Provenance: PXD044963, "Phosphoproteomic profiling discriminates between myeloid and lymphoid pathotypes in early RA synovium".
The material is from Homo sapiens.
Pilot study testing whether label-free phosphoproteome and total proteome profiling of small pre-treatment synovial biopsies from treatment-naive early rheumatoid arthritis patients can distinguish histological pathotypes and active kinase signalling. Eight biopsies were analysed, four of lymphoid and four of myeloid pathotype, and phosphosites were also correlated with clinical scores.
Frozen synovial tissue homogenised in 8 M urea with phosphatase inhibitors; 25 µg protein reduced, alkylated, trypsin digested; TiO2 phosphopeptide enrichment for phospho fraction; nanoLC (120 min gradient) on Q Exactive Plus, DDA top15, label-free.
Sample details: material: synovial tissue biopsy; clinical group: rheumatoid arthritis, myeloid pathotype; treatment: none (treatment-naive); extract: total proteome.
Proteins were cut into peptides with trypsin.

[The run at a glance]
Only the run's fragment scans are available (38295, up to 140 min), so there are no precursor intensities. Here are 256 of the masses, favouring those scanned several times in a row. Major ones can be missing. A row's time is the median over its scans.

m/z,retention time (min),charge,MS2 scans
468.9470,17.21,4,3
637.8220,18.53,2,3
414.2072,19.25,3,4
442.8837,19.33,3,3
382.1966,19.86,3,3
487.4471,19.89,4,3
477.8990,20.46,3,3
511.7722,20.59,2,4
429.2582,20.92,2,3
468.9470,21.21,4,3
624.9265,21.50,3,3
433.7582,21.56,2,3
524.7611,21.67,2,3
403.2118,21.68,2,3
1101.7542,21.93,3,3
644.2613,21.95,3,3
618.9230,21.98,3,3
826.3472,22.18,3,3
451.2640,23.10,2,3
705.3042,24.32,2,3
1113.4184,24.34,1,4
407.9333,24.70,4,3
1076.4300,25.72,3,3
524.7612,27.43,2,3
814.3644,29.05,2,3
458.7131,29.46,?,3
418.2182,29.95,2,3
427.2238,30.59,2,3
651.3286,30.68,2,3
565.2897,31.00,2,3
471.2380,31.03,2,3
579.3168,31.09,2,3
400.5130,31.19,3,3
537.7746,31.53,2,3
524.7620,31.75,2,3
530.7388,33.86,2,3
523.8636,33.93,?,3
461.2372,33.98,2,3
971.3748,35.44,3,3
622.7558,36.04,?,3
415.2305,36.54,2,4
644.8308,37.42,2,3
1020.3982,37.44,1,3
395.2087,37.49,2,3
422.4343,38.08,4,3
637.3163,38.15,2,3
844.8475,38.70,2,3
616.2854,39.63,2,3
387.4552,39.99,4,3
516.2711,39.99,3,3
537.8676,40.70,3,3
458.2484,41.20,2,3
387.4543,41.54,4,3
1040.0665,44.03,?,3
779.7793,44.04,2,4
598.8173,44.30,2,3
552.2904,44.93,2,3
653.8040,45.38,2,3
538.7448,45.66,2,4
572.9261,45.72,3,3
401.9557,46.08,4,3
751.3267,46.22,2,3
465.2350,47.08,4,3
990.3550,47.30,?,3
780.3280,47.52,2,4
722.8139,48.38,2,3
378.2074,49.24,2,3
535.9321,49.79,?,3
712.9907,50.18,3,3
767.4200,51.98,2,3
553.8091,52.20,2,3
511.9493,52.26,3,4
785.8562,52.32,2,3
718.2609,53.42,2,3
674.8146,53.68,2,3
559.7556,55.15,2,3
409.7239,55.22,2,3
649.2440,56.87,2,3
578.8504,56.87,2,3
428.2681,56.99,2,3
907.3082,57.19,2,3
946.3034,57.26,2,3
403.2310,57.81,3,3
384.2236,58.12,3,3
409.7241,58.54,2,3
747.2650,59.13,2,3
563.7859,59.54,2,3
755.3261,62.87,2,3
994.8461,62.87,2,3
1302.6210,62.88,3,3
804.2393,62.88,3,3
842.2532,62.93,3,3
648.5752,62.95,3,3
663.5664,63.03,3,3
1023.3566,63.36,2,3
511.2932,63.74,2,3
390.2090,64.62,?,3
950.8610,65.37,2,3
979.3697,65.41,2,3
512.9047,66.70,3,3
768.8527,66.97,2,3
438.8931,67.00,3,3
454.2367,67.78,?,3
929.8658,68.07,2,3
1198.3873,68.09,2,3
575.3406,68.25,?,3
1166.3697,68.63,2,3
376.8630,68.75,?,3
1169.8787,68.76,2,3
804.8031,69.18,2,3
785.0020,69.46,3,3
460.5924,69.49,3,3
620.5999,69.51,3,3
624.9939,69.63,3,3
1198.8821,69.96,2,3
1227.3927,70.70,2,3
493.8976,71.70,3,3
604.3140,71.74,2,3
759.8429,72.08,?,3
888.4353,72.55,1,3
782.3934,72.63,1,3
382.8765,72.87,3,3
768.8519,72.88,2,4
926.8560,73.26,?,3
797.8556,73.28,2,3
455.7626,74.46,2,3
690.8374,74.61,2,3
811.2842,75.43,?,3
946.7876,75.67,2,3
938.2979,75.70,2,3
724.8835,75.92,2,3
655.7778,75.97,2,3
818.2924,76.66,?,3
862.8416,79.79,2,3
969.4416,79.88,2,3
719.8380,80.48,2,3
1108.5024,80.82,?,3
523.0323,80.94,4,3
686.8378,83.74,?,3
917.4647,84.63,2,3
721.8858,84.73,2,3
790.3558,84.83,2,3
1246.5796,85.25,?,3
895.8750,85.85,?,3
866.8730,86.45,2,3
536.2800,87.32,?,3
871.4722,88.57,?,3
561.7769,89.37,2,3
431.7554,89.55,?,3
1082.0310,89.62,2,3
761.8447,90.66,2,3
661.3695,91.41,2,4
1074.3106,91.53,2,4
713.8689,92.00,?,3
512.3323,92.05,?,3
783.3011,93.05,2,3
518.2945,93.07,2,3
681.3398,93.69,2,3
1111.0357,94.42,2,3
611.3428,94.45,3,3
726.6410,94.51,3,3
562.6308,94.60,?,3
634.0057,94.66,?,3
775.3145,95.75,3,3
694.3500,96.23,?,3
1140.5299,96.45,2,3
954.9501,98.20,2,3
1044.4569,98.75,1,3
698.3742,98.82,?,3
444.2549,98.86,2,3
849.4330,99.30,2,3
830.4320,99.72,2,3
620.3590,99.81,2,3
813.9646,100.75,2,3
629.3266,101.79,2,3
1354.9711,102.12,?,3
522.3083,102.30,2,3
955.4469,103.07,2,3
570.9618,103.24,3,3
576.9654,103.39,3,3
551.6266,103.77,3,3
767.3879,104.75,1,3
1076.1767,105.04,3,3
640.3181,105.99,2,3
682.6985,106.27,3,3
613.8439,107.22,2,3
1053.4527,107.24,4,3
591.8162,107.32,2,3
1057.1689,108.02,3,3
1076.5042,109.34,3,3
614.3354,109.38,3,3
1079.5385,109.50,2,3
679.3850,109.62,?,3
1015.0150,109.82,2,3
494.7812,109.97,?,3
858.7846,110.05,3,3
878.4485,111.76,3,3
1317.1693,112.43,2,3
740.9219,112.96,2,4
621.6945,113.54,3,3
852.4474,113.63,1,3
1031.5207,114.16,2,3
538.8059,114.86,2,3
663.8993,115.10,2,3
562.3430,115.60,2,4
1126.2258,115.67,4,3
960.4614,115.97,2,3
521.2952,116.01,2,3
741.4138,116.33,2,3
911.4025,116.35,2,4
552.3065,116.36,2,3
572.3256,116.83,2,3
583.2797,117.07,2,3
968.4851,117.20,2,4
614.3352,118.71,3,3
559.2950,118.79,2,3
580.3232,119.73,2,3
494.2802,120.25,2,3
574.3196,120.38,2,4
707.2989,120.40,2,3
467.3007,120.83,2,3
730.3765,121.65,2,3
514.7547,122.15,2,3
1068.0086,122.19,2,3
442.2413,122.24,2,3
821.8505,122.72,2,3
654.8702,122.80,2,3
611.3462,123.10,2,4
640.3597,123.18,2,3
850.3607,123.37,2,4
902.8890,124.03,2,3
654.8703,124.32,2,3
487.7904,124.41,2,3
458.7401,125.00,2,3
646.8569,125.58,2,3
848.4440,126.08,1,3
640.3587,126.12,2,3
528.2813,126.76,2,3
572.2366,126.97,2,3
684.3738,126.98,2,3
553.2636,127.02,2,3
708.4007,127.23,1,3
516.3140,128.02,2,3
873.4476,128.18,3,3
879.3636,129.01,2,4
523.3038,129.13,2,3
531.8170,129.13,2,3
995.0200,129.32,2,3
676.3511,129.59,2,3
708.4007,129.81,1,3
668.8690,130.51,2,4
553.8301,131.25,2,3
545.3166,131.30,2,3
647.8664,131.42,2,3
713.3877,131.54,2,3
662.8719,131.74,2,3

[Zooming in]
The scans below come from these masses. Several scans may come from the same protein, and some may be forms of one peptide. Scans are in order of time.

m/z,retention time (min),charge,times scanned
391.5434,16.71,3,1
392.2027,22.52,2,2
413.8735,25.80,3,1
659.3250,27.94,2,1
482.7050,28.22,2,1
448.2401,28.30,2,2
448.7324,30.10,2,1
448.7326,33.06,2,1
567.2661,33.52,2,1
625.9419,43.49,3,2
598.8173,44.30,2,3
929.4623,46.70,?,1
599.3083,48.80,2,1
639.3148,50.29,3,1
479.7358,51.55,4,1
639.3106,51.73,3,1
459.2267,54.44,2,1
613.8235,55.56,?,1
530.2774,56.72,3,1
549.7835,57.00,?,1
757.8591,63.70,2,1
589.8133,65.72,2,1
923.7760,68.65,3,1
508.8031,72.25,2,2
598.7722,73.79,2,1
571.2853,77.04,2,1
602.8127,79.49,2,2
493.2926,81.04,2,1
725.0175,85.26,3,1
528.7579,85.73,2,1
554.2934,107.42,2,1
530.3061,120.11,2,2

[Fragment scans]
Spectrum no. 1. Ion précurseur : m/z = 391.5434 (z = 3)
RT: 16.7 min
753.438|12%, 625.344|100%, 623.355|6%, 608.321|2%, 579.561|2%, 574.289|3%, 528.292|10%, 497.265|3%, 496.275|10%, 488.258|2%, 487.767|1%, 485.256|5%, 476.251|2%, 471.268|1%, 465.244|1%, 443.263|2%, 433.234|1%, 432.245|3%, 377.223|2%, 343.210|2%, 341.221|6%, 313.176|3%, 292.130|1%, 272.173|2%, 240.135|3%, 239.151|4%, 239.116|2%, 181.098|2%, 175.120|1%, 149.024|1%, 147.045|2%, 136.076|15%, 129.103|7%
ID: YQQKPGQAPR
How sure: confident, 99%
Also possible: n/a
Matched peaks: 625.344 is y6, 136.076 is imm Y, 753.438 is y7, 528.292 is y5, 313.176 is y6²⁺, 343.210 is y3, 377.223 is y7²⁺, 272.173 is y2, 608.321 is y6-NH3, 471.268 is y4, 175.120 is y1, 292.130 is b2

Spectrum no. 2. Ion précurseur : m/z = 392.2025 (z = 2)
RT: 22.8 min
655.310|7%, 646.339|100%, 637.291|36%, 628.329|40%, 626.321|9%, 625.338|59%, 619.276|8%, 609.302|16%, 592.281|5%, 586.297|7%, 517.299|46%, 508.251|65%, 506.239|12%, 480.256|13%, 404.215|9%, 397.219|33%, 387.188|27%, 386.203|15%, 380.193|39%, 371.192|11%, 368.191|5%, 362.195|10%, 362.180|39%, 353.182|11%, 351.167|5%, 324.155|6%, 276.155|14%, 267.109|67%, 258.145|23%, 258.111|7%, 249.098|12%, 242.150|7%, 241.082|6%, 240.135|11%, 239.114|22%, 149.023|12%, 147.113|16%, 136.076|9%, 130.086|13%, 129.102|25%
ID: HELAGEK
How sure: likely, 70%
Also possible: n/a
Matched peaks: 646.339 is y6, 267.109 is b2, 508.251 is b5, 517.299 is y5, 628.329 is y6-H2O, 362.180 is b3-H2O, 380.193 is b3, 637.291 is b6, 387.188 is y4-NH3, 129.102 is y1-H2O, 258.145 is y2-H2O, 239.114 is a2, 609.302 is a6, 147.113 is y1, 386.203 is y4-H2O, 276.155 is y2, 130.086 is y1-NH3, 480.256 is a5, 249.098 is b2-H2O, 371.192 is internal ELAG, 404.215 is y4, 258.111 is internal AGE, 242.150 is internal LAG

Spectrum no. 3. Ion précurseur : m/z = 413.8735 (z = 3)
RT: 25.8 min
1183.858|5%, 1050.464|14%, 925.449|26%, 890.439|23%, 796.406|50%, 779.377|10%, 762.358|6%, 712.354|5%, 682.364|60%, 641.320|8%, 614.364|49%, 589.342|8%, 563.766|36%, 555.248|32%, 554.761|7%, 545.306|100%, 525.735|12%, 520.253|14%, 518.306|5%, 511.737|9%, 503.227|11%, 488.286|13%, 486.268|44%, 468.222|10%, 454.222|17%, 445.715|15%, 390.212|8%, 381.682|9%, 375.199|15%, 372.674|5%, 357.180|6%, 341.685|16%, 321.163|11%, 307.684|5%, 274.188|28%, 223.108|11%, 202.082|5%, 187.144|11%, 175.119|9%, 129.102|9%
ID: LSNENHGIAQ[+0.9840]R
How sure: confident, 98%
Also possible: n/a
Matched peaks: 545.306 is y5, 682.364 is y6, 796.406 is y7, 563.766 is y10²⁺, 555.248 is y10-NH3²⁺, 925.449 is y8, 454.222 is y8-H2O²⁺, 341.685 is y6²⁺, 375.199 is y3, 520.253 is y9²⁺, 488.286 is y4, 779.377 is y7-NH3, 175.119 is y1, 511.737 is y9-NH3²⁺, 554.761 is y10-H2O²⁺, 202.082 is internal SN

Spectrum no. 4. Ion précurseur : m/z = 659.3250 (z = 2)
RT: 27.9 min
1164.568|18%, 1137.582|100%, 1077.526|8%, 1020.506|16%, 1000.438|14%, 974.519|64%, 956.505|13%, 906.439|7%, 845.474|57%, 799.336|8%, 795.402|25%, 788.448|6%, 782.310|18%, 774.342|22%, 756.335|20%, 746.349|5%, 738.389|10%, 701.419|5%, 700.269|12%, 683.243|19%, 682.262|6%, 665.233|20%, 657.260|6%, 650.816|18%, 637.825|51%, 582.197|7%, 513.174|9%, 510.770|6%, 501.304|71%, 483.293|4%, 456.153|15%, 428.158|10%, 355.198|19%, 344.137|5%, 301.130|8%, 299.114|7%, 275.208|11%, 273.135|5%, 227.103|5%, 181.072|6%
ID: [+43.0058]-HYEGSTVPEKK
How sure: probable, 90%
Also possible: n/a
Matched peaks: 1137.582 is y10, 501.304 is y4, 974.519 is y9, 845.474 is y8, 355.198 is internal PEK, 650.816 is precursor-NH3²⁺, 956.505 is y9-H2O, 700.269 is b6-H2O, 275.208 is y2, 799.336 is b7-H2O, 181.072 is b1, 788.448 is y7, 701.419 is y6, 344.137 is b2, 227.103 is internal PE, 483.293 is y4-H2O

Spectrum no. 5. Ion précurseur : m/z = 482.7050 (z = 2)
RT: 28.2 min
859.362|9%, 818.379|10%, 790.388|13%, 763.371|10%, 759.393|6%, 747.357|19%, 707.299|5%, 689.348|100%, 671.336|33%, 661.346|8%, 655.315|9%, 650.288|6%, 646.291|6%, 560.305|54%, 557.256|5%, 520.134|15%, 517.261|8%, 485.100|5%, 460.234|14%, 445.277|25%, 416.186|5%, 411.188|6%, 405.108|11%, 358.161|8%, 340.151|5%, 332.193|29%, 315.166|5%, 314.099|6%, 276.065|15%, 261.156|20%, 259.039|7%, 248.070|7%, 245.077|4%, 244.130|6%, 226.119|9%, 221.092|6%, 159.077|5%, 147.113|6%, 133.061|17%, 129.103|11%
ID: DC[+57.0215]Q[+0.9840]DIANK
How sure: confident, 99%
Also possible: n/a
Matched peaks: 689.348 is y6, 560.305 is y5, 671.336 is y6-H2O, 332.193 is y3, 445.277 is y4, 261.156 is y2, 276.065 is b2, 520.134 is b4, 405.108 is b3, 129.103 is y1-H2O, 358.161 is internal Q[+0.9840]DI, 248.070 is a2, 244.130 is y2-NH3, 147.113 is y1, 315.166 is y3-NH3, 416.186 is y7-H2O²⁺, 245.077 is internal Q[+0.9840]D

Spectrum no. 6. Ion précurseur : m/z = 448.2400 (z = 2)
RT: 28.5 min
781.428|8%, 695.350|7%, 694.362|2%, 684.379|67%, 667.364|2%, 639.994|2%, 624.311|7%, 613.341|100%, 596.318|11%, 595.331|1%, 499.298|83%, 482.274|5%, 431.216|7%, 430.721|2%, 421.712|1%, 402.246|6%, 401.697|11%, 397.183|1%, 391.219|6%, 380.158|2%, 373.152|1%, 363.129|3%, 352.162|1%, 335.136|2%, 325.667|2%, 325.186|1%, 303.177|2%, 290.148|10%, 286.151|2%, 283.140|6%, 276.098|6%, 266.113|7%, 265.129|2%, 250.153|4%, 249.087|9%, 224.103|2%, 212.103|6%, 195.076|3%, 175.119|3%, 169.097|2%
ID: NPANPVQR
How sure: confident, 99%
Also possible: n/a
Matched peaks: 613.341 is y5, 499.298 is y4, 684.379 is y6, 596.318 is y5-NH3, 781.428 is y7, 266.113 is b3-NH3, 283.140 is b3, 391.219 is y7²⁺, 212.103 is b2, 402.246 is y3, 482.274 is y4-NH3, 250.153 is y4²⁺, 175.119 is y1, 195.076 is b2-NH3, 303.177 is y2, 265.129 is b3-H2O, 380.158 is b4-NH3, 169.097 is internal PA, 286.151 is y2-NH3, 397.183 is b4, 325.186 is internal PVQ

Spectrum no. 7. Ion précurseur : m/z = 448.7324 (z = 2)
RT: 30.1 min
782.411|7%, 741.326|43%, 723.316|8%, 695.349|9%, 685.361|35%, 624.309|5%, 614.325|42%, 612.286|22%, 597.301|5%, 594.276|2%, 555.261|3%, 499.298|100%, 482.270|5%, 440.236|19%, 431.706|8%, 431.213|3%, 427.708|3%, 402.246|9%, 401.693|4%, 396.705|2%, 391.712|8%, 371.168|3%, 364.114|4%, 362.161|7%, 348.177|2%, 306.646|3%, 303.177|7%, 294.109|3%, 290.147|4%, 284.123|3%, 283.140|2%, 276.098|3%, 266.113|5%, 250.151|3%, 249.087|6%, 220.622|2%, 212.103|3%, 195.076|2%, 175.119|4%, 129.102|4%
Compared with scan 6, this peptide measures about 0.98 Da heavier. The peaks in common include scan 6's b2, b3, y1, y2, y3, y4 and y4²⁺. Moved by the same mass, divided by the ion's charge: scan 6's y5 to 614.325, y6 to 685.361, y7 to 782.411, y7²⁺ to 391.712.
ID: NPAN[+0.9840]PVQR
How sure: confident, 99%
Also possible: n/a
Matched peaks: 499.298 is y4, 614.325 is y5, 685.361 is y6, 402.246 is y3, 391.712 is y7²⁺, 303.177 is y2, 782.411 is y7, 482.270 is y4-NH3, 597.301 is y5-NH3, 266.113 is b3-NH3, 175.119 is y1, 284.123 is internal PAN[+0.9840], 212.103 is b2, 250.151 is y4²⁺, 195.076 is b2-NH3, 283.140 is b3

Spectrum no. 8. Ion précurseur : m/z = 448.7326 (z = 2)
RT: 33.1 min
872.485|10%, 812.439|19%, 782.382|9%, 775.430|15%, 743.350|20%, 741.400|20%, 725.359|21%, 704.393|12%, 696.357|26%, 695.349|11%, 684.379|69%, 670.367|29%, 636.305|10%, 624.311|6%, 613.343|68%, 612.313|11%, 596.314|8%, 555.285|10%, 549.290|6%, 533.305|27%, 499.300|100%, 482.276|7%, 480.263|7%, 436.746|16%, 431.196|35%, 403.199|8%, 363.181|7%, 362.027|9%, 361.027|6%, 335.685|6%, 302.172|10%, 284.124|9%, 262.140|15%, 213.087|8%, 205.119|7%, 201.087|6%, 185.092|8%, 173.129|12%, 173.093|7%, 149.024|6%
Against scan 6, the neutral mass is about 0.99 Da heavier. Shared peaks include that scan's y4, y5 and y6. Moved by the same mass: that scan's b2 to 213.087, b3 to 284.124.
ID: N[+0.9840]PANPVQR
How sure: possible, 55%
Also possible: n/a
Matched peaks: 499.300 is y4, 684.379 is y6, 613.343 is y5, 284.124 is b3, 213.087 is b2, 185.092 is a2, 596.314 is y5-NH3, 482.276 is y4-NH3

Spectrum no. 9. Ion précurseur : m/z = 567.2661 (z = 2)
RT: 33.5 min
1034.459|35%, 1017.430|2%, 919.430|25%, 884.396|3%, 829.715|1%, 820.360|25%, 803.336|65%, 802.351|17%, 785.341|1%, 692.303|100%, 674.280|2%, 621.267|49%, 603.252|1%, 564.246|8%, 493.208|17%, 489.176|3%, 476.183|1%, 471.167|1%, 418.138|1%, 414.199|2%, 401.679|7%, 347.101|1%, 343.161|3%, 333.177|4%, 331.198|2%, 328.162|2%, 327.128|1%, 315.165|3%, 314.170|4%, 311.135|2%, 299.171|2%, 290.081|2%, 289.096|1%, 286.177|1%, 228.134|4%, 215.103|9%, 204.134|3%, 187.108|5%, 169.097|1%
ID: VDVQAGAC[+57.0215]EGK
How sure: confident, 99%
Also possible: n/a
Matched peaks: 692.303 is y7, 803.336 is y8-NH3, 621.267 is y6, 1034.459 is y10, 919.430 is y9, 820.360 is y8, 493.208 is y4, 802.351 is y8-H2O, 215.103 is b2, 564.246 is y5, 401.679 is y8-H2O²⁺, 187.108 is a2, 228.134 is internal VQ, 314.170 is b3, 333.177 is y3, 343.161 is internal DVQ, 315.165 is y3-H2O, 204.134 is y2, 311.135 is y6²⁺, 290.081 is internal C[+57.0215]E, 1017.430 is y10-NH3, 414.199 is internal DVQA, 328.162 is internal QAGA, 299.171 is internal VQA, 347.101 is internal C[+57.0215]EG, 603.252 is y6-H2O, 476.183 is y4-NH3, 289.096 is internal GAC[+57.0215], 286.177 is a3, 418.138 is internal GAC[+57.0215]E

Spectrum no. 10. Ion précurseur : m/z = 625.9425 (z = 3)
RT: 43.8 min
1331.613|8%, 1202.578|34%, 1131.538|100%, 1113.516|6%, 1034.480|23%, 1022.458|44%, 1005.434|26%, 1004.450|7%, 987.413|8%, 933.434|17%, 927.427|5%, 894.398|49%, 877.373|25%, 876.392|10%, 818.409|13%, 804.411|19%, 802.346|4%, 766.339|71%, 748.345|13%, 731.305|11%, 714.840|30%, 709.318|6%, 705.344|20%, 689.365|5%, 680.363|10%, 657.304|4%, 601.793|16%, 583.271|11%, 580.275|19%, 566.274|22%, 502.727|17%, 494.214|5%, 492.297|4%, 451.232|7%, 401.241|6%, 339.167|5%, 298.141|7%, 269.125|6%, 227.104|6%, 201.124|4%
ID: no reliable match

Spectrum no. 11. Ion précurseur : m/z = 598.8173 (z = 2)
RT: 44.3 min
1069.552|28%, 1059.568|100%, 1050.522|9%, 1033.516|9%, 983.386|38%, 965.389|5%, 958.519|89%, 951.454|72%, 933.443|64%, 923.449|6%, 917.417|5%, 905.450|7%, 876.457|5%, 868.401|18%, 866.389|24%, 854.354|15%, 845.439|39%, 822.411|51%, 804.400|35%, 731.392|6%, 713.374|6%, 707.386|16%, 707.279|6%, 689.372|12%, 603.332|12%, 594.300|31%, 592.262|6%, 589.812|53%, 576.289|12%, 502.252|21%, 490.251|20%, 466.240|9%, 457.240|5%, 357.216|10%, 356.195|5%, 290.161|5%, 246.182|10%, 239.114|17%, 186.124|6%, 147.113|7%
ID: HTLNQIDEVK
How sure: confident, 99%
Also possible: n/a
Matched peaks: 1059.568 is y9, 958.519 is y8, 951.454 is b8, 933.443 is b8-H2O, 589.812 is precursor-H2O²⁺, 822.411 is b7, 845.439 is y7, 804.400 is b7-H2O, 594.300 is b5, 490.251 is y4, 239.114 is b2, 707.386 is b6, 576.289 is b5-H2O, 603.332 is y5, 689.372 is b6-H2O, 357.216 is y3-H2O, 246.182 is y2, 1050.522 is b9, 466.240 is b4, 147.113 is y1, 731.392 is y6, 356.195 is internal LNQ, 457.240 is internal TLNQ

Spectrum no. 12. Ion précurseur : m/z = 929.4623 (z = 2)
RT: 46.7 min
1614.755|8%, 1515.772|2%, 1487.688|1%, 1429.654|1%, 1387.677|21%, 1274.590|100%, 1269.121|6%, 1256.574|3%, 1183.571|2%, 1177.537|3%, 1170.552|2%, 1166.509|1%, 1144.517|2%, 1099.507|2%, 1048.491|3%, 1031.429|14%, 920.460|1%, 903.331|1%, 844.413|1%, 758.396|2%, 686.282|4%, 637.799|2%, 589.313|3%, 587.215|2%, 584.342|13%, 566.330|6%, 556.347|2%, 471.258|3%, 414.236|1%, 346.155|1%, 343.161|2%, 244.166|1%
ID: AVGDKLPEC[+57.0215]EAVC[+57.0215]GKPK
How sure: confident, 99%
Also possible: n/a
Matched peaks: 1274.590 is y11, 1387.677 is y12, 584.342 is b6, 1614.755 is b15, 566.330 is b6-H2O, 686.282 is internal PEC[+57.0215]EAV, 1256.574 is y11-H2O, 1048.491 is y9, 1177.537 is y10, 589.313 is y5, 471.258 is b5, 556.347 is a6, 587.215 is internal PEC[+57.0215]EA, 758.396 is y13²⁺, 1515.772 is y13, 1170.552 is b11, 637.799 is y11²⁺, 1099.507 is b10, 343.161 is b4, 1429.654 is b13, 920.460 is precursor-H2O²⁺, 244.166 is y2, 844.413 is y15²⁺, 414.236 is internal GDKL, 346.155 is internal C[+57.0215]GK

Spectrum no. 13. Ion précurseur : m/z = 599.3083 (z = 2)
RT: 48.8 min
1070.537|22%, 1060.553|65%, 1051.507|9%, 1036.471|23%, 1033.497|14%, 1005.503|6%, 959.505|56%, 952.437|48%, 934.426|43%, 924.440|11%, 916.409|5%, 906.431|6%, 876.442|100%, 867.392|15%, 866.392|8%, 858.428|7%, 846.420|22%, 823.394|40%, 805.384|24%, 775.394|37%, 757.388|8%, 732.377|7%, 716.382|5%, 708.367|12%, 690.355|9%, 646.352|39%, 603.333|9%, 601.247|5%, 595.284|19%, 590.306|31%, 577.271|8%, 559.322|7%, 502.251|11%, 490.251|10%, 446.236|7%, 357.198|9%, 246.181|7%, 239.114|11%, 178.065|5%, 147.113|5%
Against scan 11, the neutral mass is about 0.98 Da heavier. The peaks in common include that scan's b2, y1, y2, y4 and y5. Shifted by that mass: that scan's b5 to 595.284, b6 to 708.367, b7 to 823.394, b8 to 952.437, b9 to 1051.507.
ID: HTLNQ[+0.9840]IDEVK
How sure: probable, 95%
Also possible: n/a
Matched peaks: 1060.553 is y9, 959.505 is y8, 952.437 is b8, 934.426 is b8-H2O, 823.394 is b7, 590.306 is precursor-H2O²⁺, 805.384 is b7-H2O, 846.420 is y7, 595.284 is b5, 1033.497 is b9-H2O, 708.367 is b6, 924.440 is a8, 239.114 is b2, 490.251 is y4, 1051.507 is b9, 690.355 is b6-H2O, 603.333 is y5, 577.271 is b5-H2O, 732.377 is y6, 246.181 is y2, 147.113 is y1

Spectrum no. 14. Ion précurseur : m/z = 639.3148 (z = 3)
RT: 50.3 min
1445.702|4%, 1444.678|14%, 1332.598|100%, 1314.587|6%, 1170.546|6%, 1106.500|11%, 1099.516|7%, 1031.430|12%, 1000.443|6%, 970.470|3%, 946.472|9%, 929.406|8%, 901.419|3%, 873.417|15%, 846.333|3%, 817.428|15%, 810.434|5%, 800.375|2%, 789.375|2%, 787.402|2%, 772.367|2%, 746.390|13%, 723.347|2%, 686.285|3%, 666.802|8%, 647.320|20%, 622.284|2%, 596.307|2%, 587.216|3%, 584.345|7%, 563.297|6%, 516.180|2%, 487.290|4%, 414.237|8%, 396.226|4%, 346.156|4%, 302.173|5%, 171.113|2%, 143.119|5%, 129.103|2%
ID: AVGDKLPEC[+57.0215]EAVC[+57.0215]GKPK[+58.0055]
How sure: unlikely, 25%
Also possible: AVGDKLPEC[+57.0215]EAVC[+57.0215]GK[+58.0055]PK, unlikely, 20%
The peaks do not settle the modification site.
Matched peaks (best match): 1332.598 is y11, 647.320 is y5, 817.428 is y7, 873.417 is y15²⁺, 746.390 is y6, 1106.500 is y9, 946.472 is y8, 666.802 is y11²⁺, 414.237 is internal GDKL, 1099.516 is b10, 584.345 is b6, 1314.587 is y11-H2O, 1170.546 is b11, 302.173 is y2, 143.119 is a2, 810.434 is b8, 487.290 is y4, 346.156 is internal C[+57.0215]GK, 686.285 is internal PEC[+57.0215]EAV, 970.470 is b9, 587.216 is internal PEC[+57.0215]EA, 723.347 is y12²⁺, 516.180 is internal PEC[+57.0215]E, 171.113 is b2

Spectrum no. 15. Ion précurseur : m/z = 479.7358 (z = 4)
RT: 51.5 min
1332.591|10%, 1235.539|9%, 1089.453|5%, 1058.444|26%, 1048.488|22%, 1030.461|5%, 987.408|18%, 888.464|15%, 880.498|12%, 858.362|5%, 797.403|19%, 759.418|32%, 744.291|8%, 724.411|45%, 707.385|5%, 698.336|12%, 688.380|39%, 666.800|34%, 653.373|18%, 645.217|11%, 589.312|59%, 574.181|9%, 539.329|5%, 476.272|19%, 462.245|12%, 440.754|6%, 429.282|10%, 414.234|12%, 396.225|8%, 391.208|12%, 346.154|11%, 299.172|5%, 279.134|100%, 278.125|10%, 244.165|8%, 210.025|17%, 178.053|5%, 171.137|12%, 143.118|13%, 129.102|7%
ID: unassigned

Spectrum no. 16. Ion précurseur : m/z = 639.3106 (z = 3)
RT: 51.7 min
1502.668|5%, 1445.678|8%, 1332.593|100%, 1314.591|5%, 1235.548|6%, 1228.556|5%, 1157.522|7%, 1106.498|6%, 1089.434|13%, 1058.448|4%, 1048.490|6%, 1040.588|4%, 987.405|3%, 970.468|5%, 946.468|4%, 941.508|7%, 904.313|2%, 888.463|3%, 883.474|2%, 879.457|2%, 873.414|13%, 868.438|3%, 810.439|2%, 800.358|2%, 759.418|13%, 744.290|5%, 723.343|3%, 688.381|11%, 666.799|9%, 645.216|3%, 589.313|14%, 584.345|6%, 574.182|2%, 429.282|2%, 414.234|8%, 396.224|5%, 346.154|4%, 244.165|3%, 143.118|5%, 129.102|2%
ID: no peptide assigned

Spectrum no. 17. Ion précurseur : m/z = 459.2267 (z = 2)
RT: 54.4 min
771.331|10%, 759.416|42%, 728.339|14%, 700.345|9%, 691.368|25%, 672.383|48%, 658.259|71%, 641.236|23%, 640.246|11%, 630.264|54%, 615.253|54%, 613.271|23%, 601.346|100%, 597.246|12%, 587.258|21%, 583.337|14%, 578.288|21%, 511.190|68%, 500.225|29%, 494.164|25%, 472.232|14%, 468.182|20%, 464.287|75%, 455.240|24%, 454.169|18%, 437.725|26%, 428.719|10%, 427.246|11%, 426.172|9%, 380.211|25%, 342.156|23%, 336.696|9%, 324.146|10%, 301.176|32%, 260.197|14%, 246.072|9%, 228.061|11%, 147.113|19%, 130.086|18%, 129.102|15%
ID: [+43.0058]-DSAHGFLK
How sure: probable, 90%
Also possible: n/a
Matched peaks: 601.346 is y5, 464.287 is y4, 658.259 is b6, 511.190 is b5, 630.264 is a6, 672.383 is y6, 759.416 is y7, 301.176 is y5²⁺, 380.211 is y7²⁺, 455.240 is internal HGFL, 342.156 is internal HGF, 147.113 is y1, 454.169 is b4, 130.086 is y1-NH3, 129.102 is y1-H2O, 260.197 is y2, 228.061 is b2-H2O, 640.246 is b6-H2O, 336.696 is y6²⁺, 426.172 is a4, 246.072 is b2

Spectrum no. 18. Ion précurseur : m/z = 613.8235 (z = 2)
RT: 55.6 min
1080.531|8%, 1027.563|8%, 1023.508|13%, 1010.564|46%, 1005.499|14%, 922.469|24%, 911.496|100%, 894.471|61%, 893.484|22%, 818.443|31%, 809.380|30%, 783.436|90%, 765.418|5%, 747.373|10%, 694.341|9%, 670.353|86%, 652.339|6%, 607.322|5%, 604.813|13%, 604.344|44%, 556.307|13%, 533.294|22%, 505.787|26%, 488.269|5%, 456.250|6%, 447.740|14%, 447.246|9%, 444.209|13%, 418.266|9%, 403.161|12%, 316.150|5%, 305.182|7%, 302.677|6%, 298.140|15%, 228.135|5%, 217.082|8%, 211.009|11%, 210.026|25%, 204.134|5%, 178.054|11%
ID: DTVQIHDITGK
How sure: confident, 99%
Also possible: n/a
Matched peaks: 911.496 is y8, 783.436 is y7, 670.353 is y6, 894.471 is y8-NH3, 1010.564 is y9, 809.380 is b7, 505.787 is y9²⁺, 922.469 is b8, 533.294 is y5, 893.484 is y8-H2O, 298.140 is b3-H2O, 447.740 is y8-NH3²⁺, 1005.499 is b9-H2O, 604.813 is precursor-H2O²⁺, 556.307 is y10²⁺, 444.209 is b4, 1023.508 is b9, 447.246 is y8-H2O²⁺, 418.266 is y4, 1080.531 is b10, 217.082 is b2, 305.182 is y3, 652.339 is y6-H2O, 456.250 is y8²⁺, 204.134 is y2, 228.135 is internal VQ, 316.150 is b3

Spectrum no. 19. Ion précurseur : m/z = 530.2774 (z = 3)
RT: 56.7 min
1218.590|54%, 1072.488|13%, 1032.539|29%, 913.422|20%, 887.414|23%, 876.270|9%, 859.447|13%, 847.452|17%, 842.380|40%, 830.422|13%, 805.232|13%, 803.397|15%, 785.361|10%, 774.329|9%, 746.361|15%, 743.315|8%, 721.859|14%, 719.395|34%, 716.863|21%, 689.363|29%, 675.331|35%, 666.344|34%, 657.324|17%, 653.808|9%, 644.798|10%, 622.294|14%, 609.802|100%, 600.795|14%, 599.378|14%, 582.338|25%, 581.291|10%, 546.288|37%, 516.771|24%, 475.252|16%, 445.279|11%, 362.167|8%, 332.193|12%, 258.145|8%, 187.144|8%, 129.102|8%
ID: [+43.0058]-LTIGEGQQHHLGGAK
How sure: likely, 80%
Also possible: n/a
Matched peaks: 609.802 is y12²⁺, 1218.590 is y12, 719.395 is y7, 666.344 is y13²⁺, 1032.539 is y10, 582.338 is y6, 516.771 is y10²⁺, 716.863 is y14²⁺, 847.452 is y8, 600.795 is y12-H2O²⁺, 721.859 is b14²⁺, 830.422 is y8-NH3, 332.193 is y4, 445.279 is y5, 581.291 is y11²⁺, 129.102 is a1, 258.145 is b2

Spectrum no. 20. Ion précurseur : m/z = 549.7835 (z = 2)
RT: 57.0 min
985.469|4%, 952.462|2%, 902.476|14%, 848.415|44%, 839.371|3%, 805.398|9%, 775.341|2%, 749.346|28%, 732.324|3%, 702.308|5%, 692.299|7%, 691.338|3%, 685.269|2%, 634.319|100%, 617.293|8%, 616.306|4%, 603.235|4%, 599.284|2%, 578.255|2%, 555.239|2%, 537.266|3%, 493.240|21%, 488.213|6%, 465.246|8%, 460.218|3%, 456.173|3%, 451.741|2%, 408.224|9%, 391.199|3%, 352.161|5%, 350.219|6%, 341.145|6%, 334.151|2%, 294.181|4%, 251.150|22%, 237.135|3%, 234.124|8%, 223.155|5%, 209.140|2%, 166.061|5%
ID: LHVDPENFK
How sure: confident, 99%
Also possible: n/a
Matched peaks: 634.319 is y5, 848.415 is y7, 749.346 is y6, 251.150 is b2, 493.240 is y8²⁺, 408.224 is y3, 617.293 is y5-NH3, 465.246 is b4, 350.219 is b3, 341.145 is internal PEN, 488.213 is internal PENF, 223.155 is a2, 352.161 is internal HVD, 294.181 is y2, 985.469 is y8, 616.306 is y5-H2O, 391.199 is y3-NH3, 456.173 is internal DPEN, 691.338 is b6, 732.324 is y6-NH3, 537.266 is y4, 237.135 is internal HV, 209.140 is internal HV-CO

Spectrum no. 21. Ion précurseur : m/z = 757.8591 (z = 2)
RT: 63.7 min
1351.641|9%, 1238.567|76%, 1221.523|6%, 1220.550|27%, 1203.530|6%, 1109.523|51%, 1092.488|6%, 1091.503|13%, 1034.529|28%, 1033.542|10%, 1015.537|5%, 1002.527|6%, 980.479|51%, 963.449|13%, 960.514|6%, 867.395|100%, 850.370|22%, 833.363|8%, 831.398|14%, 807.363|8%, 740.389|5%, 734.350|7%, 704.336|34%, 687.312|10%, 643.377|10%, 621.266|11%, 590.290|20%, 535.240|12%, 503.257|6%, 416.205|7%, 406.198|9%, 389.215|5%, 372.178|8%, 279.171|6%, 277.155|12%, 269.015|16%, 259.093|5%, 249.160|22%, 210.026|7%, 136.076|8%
ID: YLQ[+0.9840]EIYNSNNQK
How sure: confident, 99%
Also possible: n/a
Matched peaks: 867.395 is y7, 1238.567 is y10, 1109.523 is y9, 980.479 is y8, 704.336 is y6, 1220.550 is y10-H2O, 850.370 is y7-NH3, 249.160 is a2, 590.290 is y5, 1091.503 is y9-H2O, 963.449 is y8-NH3, 535.240 is b4, 277.155 is b2, 687.312 is y6-NH3, 1351.641 is y11, 406.198 is b3, 372.178 is internal LQ[+0.9840]E, 136.076 is imm Y, 503.257 is y4, 1092.488 is y9-NH3, 259.093 is internal Q[+0.9840]E, 389.215 is y3

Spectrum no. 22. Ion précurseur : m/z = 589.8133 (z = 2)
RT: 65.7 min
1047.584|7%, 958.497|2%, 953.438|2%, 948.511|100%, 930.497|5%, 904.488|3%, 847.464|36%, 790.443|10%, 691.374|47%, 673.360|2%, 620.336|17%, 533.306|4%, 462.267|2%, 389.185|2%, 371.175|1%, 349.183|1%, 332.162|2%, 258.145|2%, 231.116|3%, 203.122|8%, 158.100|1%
ID: MVTGVASALSSR
How sure: confident, 99%
Also possible: n/a
Matched peaks: 948.511 is y10, 691.374 is y7, 847.464 is y9, 620.336 is y6, 790.443 is y8, 203.122 is a2, 1047.584 is y11, 930.497 is y10-H2O, 533.306 is y5, 231.116 is b2, 462.267 is y4, 673.360 is y7-H2O, 389.185 is b4, 258.145 is internal VTG, 332.162 is b3, 349.183 is y3, 371.175 is b4-H2O

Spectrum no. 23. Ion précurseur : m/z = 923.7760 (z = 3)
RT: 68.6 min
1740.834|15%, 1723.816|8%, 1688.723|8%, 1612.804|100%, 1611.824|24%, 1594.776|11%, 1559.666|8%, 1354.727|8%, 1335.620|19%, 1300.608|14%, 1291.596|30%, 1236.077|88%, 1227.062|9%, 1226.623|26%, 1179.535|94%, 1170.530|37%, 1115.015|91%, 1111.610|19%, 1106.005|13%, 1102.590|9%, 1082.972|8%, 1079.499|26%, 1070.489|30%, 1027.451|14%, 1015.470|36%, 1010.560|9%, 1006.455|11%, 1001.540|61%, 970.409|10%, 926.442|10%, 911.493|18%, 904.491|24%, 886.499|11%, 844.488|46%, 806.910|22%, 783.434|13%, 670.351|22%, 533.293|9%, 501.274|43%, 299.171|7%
ID: VAQLEAQC[+57.0215]Q[+0.9840]EPC[+57.0215]KDTVQIHDITGK
How sure: unlikely, 30%
Also possible: n/a
Matched peaks: 1179.535 is y20²⁺, 1115.015 is y19²⁺, 1236.077 is y21²⁺, 1170.530 is y20-H2O²⁺, 1015.470 is y17²⁺, 1070.489 is y18-H2O²⁺, 1291.596 is y22-NH3²⁺, 1079.499 is y18²⁺, 1611.824 is y14, 670.351 is y6, 1335.620 is y23²⁺, 1111.610 is y10, 911.493 is y8, 1106.005 is y19-H2O²⁺, 783.434 is y7, 1006.455 is y17-H2O²⁺, 1594.776 is y14-NH3, 926.442 is y16-H2O²⁺, 1010.560 is y9, 1227.062 is y21-H2O²⁺, 533.293 is y5, 1723.816 is y15-NH3, 1354.727 is y12, 299.171 is b3

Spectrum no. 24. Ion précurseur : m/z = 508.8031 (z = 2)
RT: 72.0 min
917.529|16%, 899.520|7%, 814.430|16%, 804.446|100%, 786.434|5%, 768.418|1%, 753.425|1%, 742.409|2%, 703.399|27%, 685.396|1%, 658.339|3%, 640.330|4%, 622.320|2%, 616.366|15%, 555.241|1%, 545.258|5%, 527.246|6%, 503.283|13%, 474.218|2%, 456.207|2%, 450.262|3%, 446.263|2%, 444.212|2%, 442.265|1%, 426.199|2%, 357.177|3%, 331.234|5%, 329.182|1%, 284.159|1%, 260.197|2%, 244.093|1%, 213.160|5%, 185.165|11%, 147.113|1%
ID: VLTSLGDAIK
How sure: confident, 99%
Also possible: n/a
Matched peaks: 804.446 is y8, 703.399 is y7, 917.529 is y9, 616.366 is y6, 503.283 is y5, 185.165 is a2, 899.520 is y9-H2O, 213.160 is b2, 786.434 is y8-H2O, 331.234 is y3, 357.177 is internal LGDA, 450.262 is y9-H2O²⁺, 446.263 is y4, 260.197 is y2, 147.113 is y1, 244.093 is internal GDA

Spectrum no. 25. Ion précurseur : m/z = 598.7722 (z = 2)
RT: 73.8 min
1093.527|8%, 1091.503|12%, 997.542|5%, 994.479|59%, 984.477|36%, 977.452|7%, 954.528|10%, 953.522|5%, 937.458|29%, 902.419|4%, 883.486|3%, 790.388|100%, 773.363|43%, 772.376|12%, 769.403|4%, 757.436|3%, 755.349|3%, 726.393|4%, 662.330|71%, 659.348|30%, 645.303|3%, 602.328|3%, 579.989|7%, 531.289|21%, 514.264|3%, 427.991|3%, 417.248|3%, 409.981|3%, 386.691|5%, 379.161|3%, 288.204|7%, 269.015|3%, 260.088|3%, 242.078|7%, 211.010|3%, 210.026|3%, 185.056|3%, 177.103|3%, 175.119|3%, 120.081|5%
ID: DSGFQMNQ[+0.9840]LR
How sure: confident, 98%
Also possible: n/a
Matched peaks: 790.388 is y6, 662.330 is y5, 994.479 is y8, 773.363 is y6-NH3, 937.458 is y7, 531.289 is y4, 242.078 is b3-H2O, 288.204 is y2, 977.452 is y8-NH3, 120.081 is imm F, 417.248 is y3, 514.264 is y4-NH3, 645.303 is y5-NH3, 185.056 is b2-H2O, 260.088 is b3, 175.119 is y1

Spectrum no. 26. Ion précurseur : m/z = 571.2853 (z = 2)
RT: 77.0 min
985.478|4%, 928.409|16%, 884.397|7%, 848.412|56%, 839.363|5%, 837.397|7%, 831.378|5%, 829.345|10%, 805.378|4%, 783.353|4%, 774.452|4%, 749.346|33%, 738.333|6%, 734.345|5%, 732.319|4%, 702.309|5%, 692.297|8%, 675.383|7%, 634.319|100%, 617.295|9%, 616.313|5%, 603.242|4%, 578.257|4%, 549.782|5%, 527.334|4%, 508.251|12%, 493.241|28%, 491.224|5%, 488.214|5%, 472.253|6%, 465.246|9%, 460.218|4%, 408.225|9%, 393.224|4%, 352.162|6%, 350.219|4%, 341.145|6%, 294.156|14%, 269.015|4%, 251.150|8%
Against scan 20, the neutral mass is about 43.00 Da heavier. The peaks in common include that scan's y3, y5, y6, y7, y8 and y8²⁺. Shifted by that mass: that scan's b2 to 294.156, b3 to 393.224, b4 to 508.251, b6 to 734.345.
ID: [+43.0058]-LHVDPENFK
How sure: probable, 90%
Also possible: n/a
Matched peaks: 634.319 is y5, 848.412 is y7, 749.346 is y6, 493.241 is y8²⁺, 294.156 is b2, 508.251 is b4, 617.295 is y5-NH3, 408.225 is y3, 352.162 is internal HVD, 341.145 is internal PEN, 488.214 is internal PENF, 734.345 is b6, 616.313 is y5-H2O, 732.319 is y6-NH3, 985.478 is y8, 393.224 is b3

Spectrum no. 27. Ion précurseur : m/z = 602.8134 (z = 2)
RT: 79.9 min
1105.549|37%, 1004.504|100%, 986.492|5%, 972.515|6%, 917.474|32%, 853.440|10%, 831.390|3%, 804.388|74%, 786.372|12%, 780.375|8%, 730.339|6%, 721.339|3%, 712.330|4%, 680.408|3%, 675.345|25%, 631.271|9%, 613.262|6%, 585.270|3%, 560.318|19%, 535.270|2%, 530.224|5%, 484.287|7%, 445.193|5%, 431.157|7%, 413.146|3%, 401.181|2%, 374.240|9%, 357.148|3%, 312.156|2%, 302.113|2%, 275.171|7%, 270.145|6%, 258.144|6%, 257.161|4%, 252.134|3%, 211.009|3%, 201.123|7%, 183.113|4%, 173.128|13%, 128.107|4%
ID: VTSIQ[+0.9840]DWVQK
How sure: confident, 99%
Also possible: n/a
Matched peaks: 1004.504 is y8, 804.388 is y6, 1105.549 is y9, 917.474 is y7, 675.345 is y5, 560.318 is y4, 173.128 is a2, 786.372 is y6-H2O, 374.240 is y3, 201.123 is b2, 431.157 is internal Q[+0.9840]DW, 275.171 is y2, 258.144 is y2-NH3, 270.145 is b3-H2O, 986.492 is y8-H2O, 530.224 is internal Q[+0.9840]DWV, 445.193 is internal SIQ[+0.9840]D, 183.113 is b2-H2O, 257.161 is y2-H2O, 831.390 is b7, 302.113 is internal DW, 401.181 is internal DWV

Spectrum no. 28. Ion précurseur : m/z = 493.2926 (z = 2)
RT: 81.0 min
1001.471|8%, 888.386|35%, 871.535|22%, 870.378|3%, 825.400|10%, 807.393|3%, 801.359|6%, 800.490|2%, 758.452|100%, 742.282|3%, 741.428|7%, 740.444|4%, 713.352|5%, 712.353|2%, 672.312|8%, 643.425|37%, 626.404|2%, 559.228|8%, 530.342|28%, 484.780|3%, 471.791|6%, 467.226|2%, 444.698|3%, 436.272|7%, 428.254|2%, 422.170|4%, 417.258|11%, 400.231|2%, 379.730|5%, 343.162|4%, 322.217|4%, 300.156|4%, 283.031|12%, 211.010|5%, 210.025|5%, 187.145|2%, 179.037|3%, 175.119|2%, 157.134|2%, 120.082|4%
ID: [+43.0058]-ALDLINKR
How sure: probable, 85%
Also possible: n/a
Matched peaks: 758.452 is y6, 643.425 is y5, 530.342 is y4, 871.535 is y7, 417.258 is y3, 741.428 is y6-NH3, 436.272 is y7²⁺, 379.730 is y6²⁺, 343.162 is b3, 740.444 is y6-H2O, 322.217 is y5²⁺, 484.780 is precursor-NH3²⁺, 400.231 is y3-NH3, 175.119 is y1, 626.404 is y5-NH3

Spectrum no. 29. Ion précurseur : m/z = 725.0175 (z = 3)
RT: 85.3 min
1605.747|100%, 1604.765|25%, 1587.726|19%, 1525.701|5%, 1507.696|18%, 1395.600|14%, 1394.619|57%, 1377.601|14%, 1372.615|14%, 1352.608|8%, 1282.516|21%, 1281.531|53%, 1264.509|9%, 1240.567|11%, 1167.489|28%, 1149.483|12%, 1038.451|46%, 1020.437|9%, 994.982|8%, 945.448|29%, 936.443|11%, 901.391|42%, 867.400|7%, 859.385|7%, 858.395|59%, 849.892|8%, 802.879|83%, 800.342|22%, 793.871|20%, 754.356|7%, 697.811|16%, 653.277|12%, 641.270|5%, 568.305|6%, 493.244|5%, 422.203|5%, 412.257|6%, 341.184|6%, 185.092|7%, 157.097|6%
ID: SPVGVQ[+0.9840]PILNEHTFC[+57.0215]AGMSK
How sure: confident, 98%
Also possible: n/a
Matched peaks: 802.879 is y14²⁺, 858.395 is y15-H2O²⁺, 1394.619 is y12, 1281.531 is y11, 1038.451 is y9, 901.391 is y8, 945.448 is y17²⁺, 1167.489 is y10, 1604.765 is y14, 800.342 is y7, 793.871 is y14-H2O²⁺, 1587.726 is y14-NH3, 1507.696 is y13, 697.811 is y12²⁺, 1377.601 is y12-NH3, 653.277 is y6, 1149.483 is y10-H2O, 936.443 is y17-H2O²⁺, 1020.437 is y9-H2O, 1264.509 is y11-NH3, 994.982 is y18²⁺, 867.400 is y15²⁺, 185.092 is b2, 754.356 is y13²⁺, 341.184 is b4, 157.097 is a2, 493.244 is y5, 641.270 is y11²⁺, 422.203 is y4

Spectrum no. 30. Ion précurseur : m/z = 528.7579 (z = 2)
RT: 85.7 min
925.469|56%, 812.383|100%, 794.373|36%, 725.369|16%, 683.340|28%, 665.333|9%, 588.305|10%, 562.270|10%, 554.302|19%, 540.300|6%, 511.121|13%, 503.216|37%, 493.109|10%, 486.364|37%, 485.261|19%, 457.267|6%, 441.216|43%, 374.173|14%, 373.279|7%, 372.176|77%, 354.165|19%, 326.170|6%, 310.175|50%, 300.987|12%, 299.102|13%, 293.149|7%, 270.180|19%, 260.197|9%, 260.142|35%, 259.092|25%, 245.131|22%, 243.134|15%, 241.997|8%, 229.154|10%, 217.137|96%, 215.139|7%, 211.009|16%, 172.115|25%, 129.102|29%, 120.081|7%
ID: MLEEIMKY
How sure: confident, 99%
Also possible: n/a
Matched peaks: 812.383 is y6, 217.137 is a2, 372.176 is internal LEE, 925.469 is y7, 310.175 is y2, 441.216 is y3, 503.216 is b4, 794.373 is y6-H2O, 260.142 is internal MK, 683.340 is y5, 259.092 is internal EE, 245.131 is b2, 485.261 is internal LEEI, 554.302 is y4, 354.165 is internal LEE-H2O, 243.134 is internal LE, 374.173 is b3, 665.333 is y5-H2O, 215.139 is internal LE-CO, 293.149 is y2-NH3

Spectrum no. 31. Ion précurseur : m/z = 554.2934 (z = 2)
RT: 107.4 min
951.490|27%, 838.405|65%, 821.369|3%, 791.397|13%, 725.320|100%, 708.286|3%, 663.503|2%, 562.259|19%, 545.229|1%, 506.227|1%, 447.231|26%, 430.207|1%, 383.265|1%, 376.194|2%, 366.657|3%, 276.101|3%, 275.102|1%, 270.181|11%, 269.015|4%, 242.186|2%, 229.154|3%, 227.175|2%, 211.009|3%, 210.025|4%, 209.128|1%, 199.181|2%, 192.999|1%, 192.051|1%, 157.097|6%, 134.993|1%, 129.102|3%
ID: [+43.0058]-LLIYDASNR
How sure: probable, 85%
Also possible: n/a
Matched peaks: 725.320 is y6, 838.405 is y7, 951.490 is y8, 447.231 is y4, 562.259 is y5, 270.181 is b2, 157.097 is b1, 129.102 is a1, 199.181 is internal LI-CO, 376.194 is y3, 227.175 is internal LI, 242.186 is a2, 545.229 is y5-NH3, 383.265 is b3, 430.207 is y4-NH3

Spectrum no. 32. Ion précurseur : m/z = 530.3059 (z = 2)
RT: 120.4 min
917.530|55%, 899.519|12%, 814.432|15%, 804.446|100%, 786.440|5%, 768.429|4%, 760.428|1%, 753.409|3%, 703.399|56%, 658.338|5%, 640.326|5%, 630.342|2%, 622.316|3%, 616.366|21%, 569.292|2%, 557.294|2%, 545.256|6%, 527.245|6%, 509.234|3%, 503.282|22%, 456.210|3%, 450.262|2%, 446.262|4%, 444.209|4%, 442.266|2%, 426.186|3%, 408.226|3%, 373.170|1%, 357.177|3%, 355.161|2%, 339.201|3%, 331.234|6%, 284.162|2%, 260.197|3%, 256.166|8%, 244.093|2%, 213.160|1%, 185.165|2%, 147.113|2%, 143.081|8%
Compared with scan 24, this peptide measures about 43.01 Da heavier. The peaks in common include scan 24's y2, y3, y4, y5, y6, y7, y8 and y9. Shifted by that mass: scan 24's b2 to 256.166.
ID: [+43.0058]-VLTSLGDAIK
How sure: likely, 80%
Also possible: n/a
Matched peaks: 804.446 is y8, 703.399 is y7, 917.530 is y9, 503.282 is y5, 616.366 is y6, 899.519 is y9-H2O, 256.166 is b2, 143.081 is b1, 331.234 is y3, 786.440 is y8-H2O, 446.262 is y4, 357.177 is internal LGDA, 260.197 is y2, 339.201 is b3-H2O, 450.262 is y9-H2O²⁺, 244.093 is internal GDA, 147.113 is y1, 373.170 is internal SLGD

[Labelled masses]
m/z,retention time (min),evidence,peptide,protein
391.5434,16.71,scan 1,YQQKPGQAPR,IGKV3D-11 (or a close relative)
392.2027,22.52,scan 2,HELAGEK (uncertain),-
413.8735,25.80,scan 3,LSNENHGIAQ[+0.9840]R,ITIH2
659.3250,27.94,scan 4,[+43.0058]-HYEGSTVPEKK,HP
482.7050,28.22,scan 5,DC[+57.0215]Q[+0.9840]DIANK,FGG
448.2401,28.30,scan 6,NPANPVQR,HP (or a close relative)
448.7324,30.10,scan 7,NPAN[+0.9840]PVQR,HP (or a close relative)
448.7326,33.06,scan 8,N[+0.9840]PANPVQR (uncertain),"HP (or a close relative), if the peptide is right"
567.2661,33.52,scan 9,VDVQAGAC[+57.0215]EGK,C4A (or a close relative)
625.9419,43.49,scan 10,no label,-
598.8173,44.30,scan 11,HTLNQIDEVK,AHSG
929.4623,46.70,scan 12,AVGDKLPEC[+57.0215]EAVC[+57.0215]GKPK,HP (or a close relative)
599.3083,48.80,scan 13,HTLNQ[+0.9840]IDEVK,AHSG
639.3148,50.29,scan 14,AVGDKLPEC[+57.0215]EAVC[+57.0215]GKPK[+58.0055] (only a guess),"HP (or a close relative), if the peptide is right"
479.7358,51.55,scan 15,no label,-
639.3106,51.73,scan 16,no label,-
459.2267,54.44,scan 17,[+43.0058]-DSAHGFLK,TF
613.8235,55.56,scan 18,DTVQIHDITGK,FGG
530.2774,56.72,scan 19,[+43.0058]-LTIGEGQQHHLGGAK (uncertain),"FGG, if the peptide is right"
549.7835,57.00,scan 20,LHVDPENFK,HBG2 (or a close relative)
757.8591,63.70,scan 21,YLQ[+0.9840]EIYNSNNQK,FGG
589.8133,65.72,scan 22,MVTGVASALSSR,HBG2 (or a close relative)
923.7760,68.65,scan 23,VAQLEAQC[+57.0215]Q[+0.9840]EPC[+57.0215]KDTVQIHDITGK (only a guess),"FGG, if the peptide is right"
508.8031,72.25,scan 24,VLTSLGDAIK,HBG2 (or a close relative)
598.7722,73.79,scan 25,DSGFQMNQ[+0.9840]LR,TF
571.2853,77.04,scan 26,[+43.0058]-LHVDPENFK,HBG2 (or a close relative)
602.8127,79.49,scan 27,VTSIQ[+0.9840]DWVQK,HP
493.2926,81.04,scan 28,[+43.0058]-ALDLINKR,HRG
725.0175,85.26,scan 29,SPVGVQ[+0.9840]PILNEHTFC[+57.0215]AGMSK,HP
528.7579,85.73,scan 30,MLEEIMKY,FGG
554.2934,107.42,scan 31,[+43.0058]-LLIYDASNR,IGKV3D-11 (or a close relative)
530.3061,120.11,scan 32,[+43.0058]-VLTSLGDAIK (uncertain),"HBG2 (or a close relative), if the peptide is right"

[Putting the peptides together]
- Scans 1 and 31: 2 peptides of Immunoglobulin kappa variable 3D-11 (IGKV3D-11, A0A0A0MRZ8). These scans cover residues 56-74 of its 115 residues. Each could also come from a close relative.
- Scans 4, 6, 7, 12, 27 and 29: 5 peptides of Haptoglobin (HP, P00738). These scans cover residues 137-161, 312-322, 326-345 and 392-401 of its 406 residues. 2 of the peptides could also come from a close relative. Scans 8 and 14 may belong here too.
- Scans 5, 18, 21 and 30: 4 peptides of Fibrinogen gamma chain (FGG, P02679). These scans cover residues 115-122, 135-146 and 167-185 of its 453 residues. Scans 19 and 23 may belong here too.
- Scans 17 and 25: 2 peptides of Serotransferrin (TF, P02787). These scans cover residues 123-132 and 316-323 of its 698 residues.
- Scans 20, 22, 24 and 26: 3 peptides of Hemoglobin subunit gamma-2 (HBG2, P69892). These scans cover residues 68-77, 97-105 and 134-145 of its 147 residues. 1 of the peptides could also come from a close relative. Scan 32 may belong here too.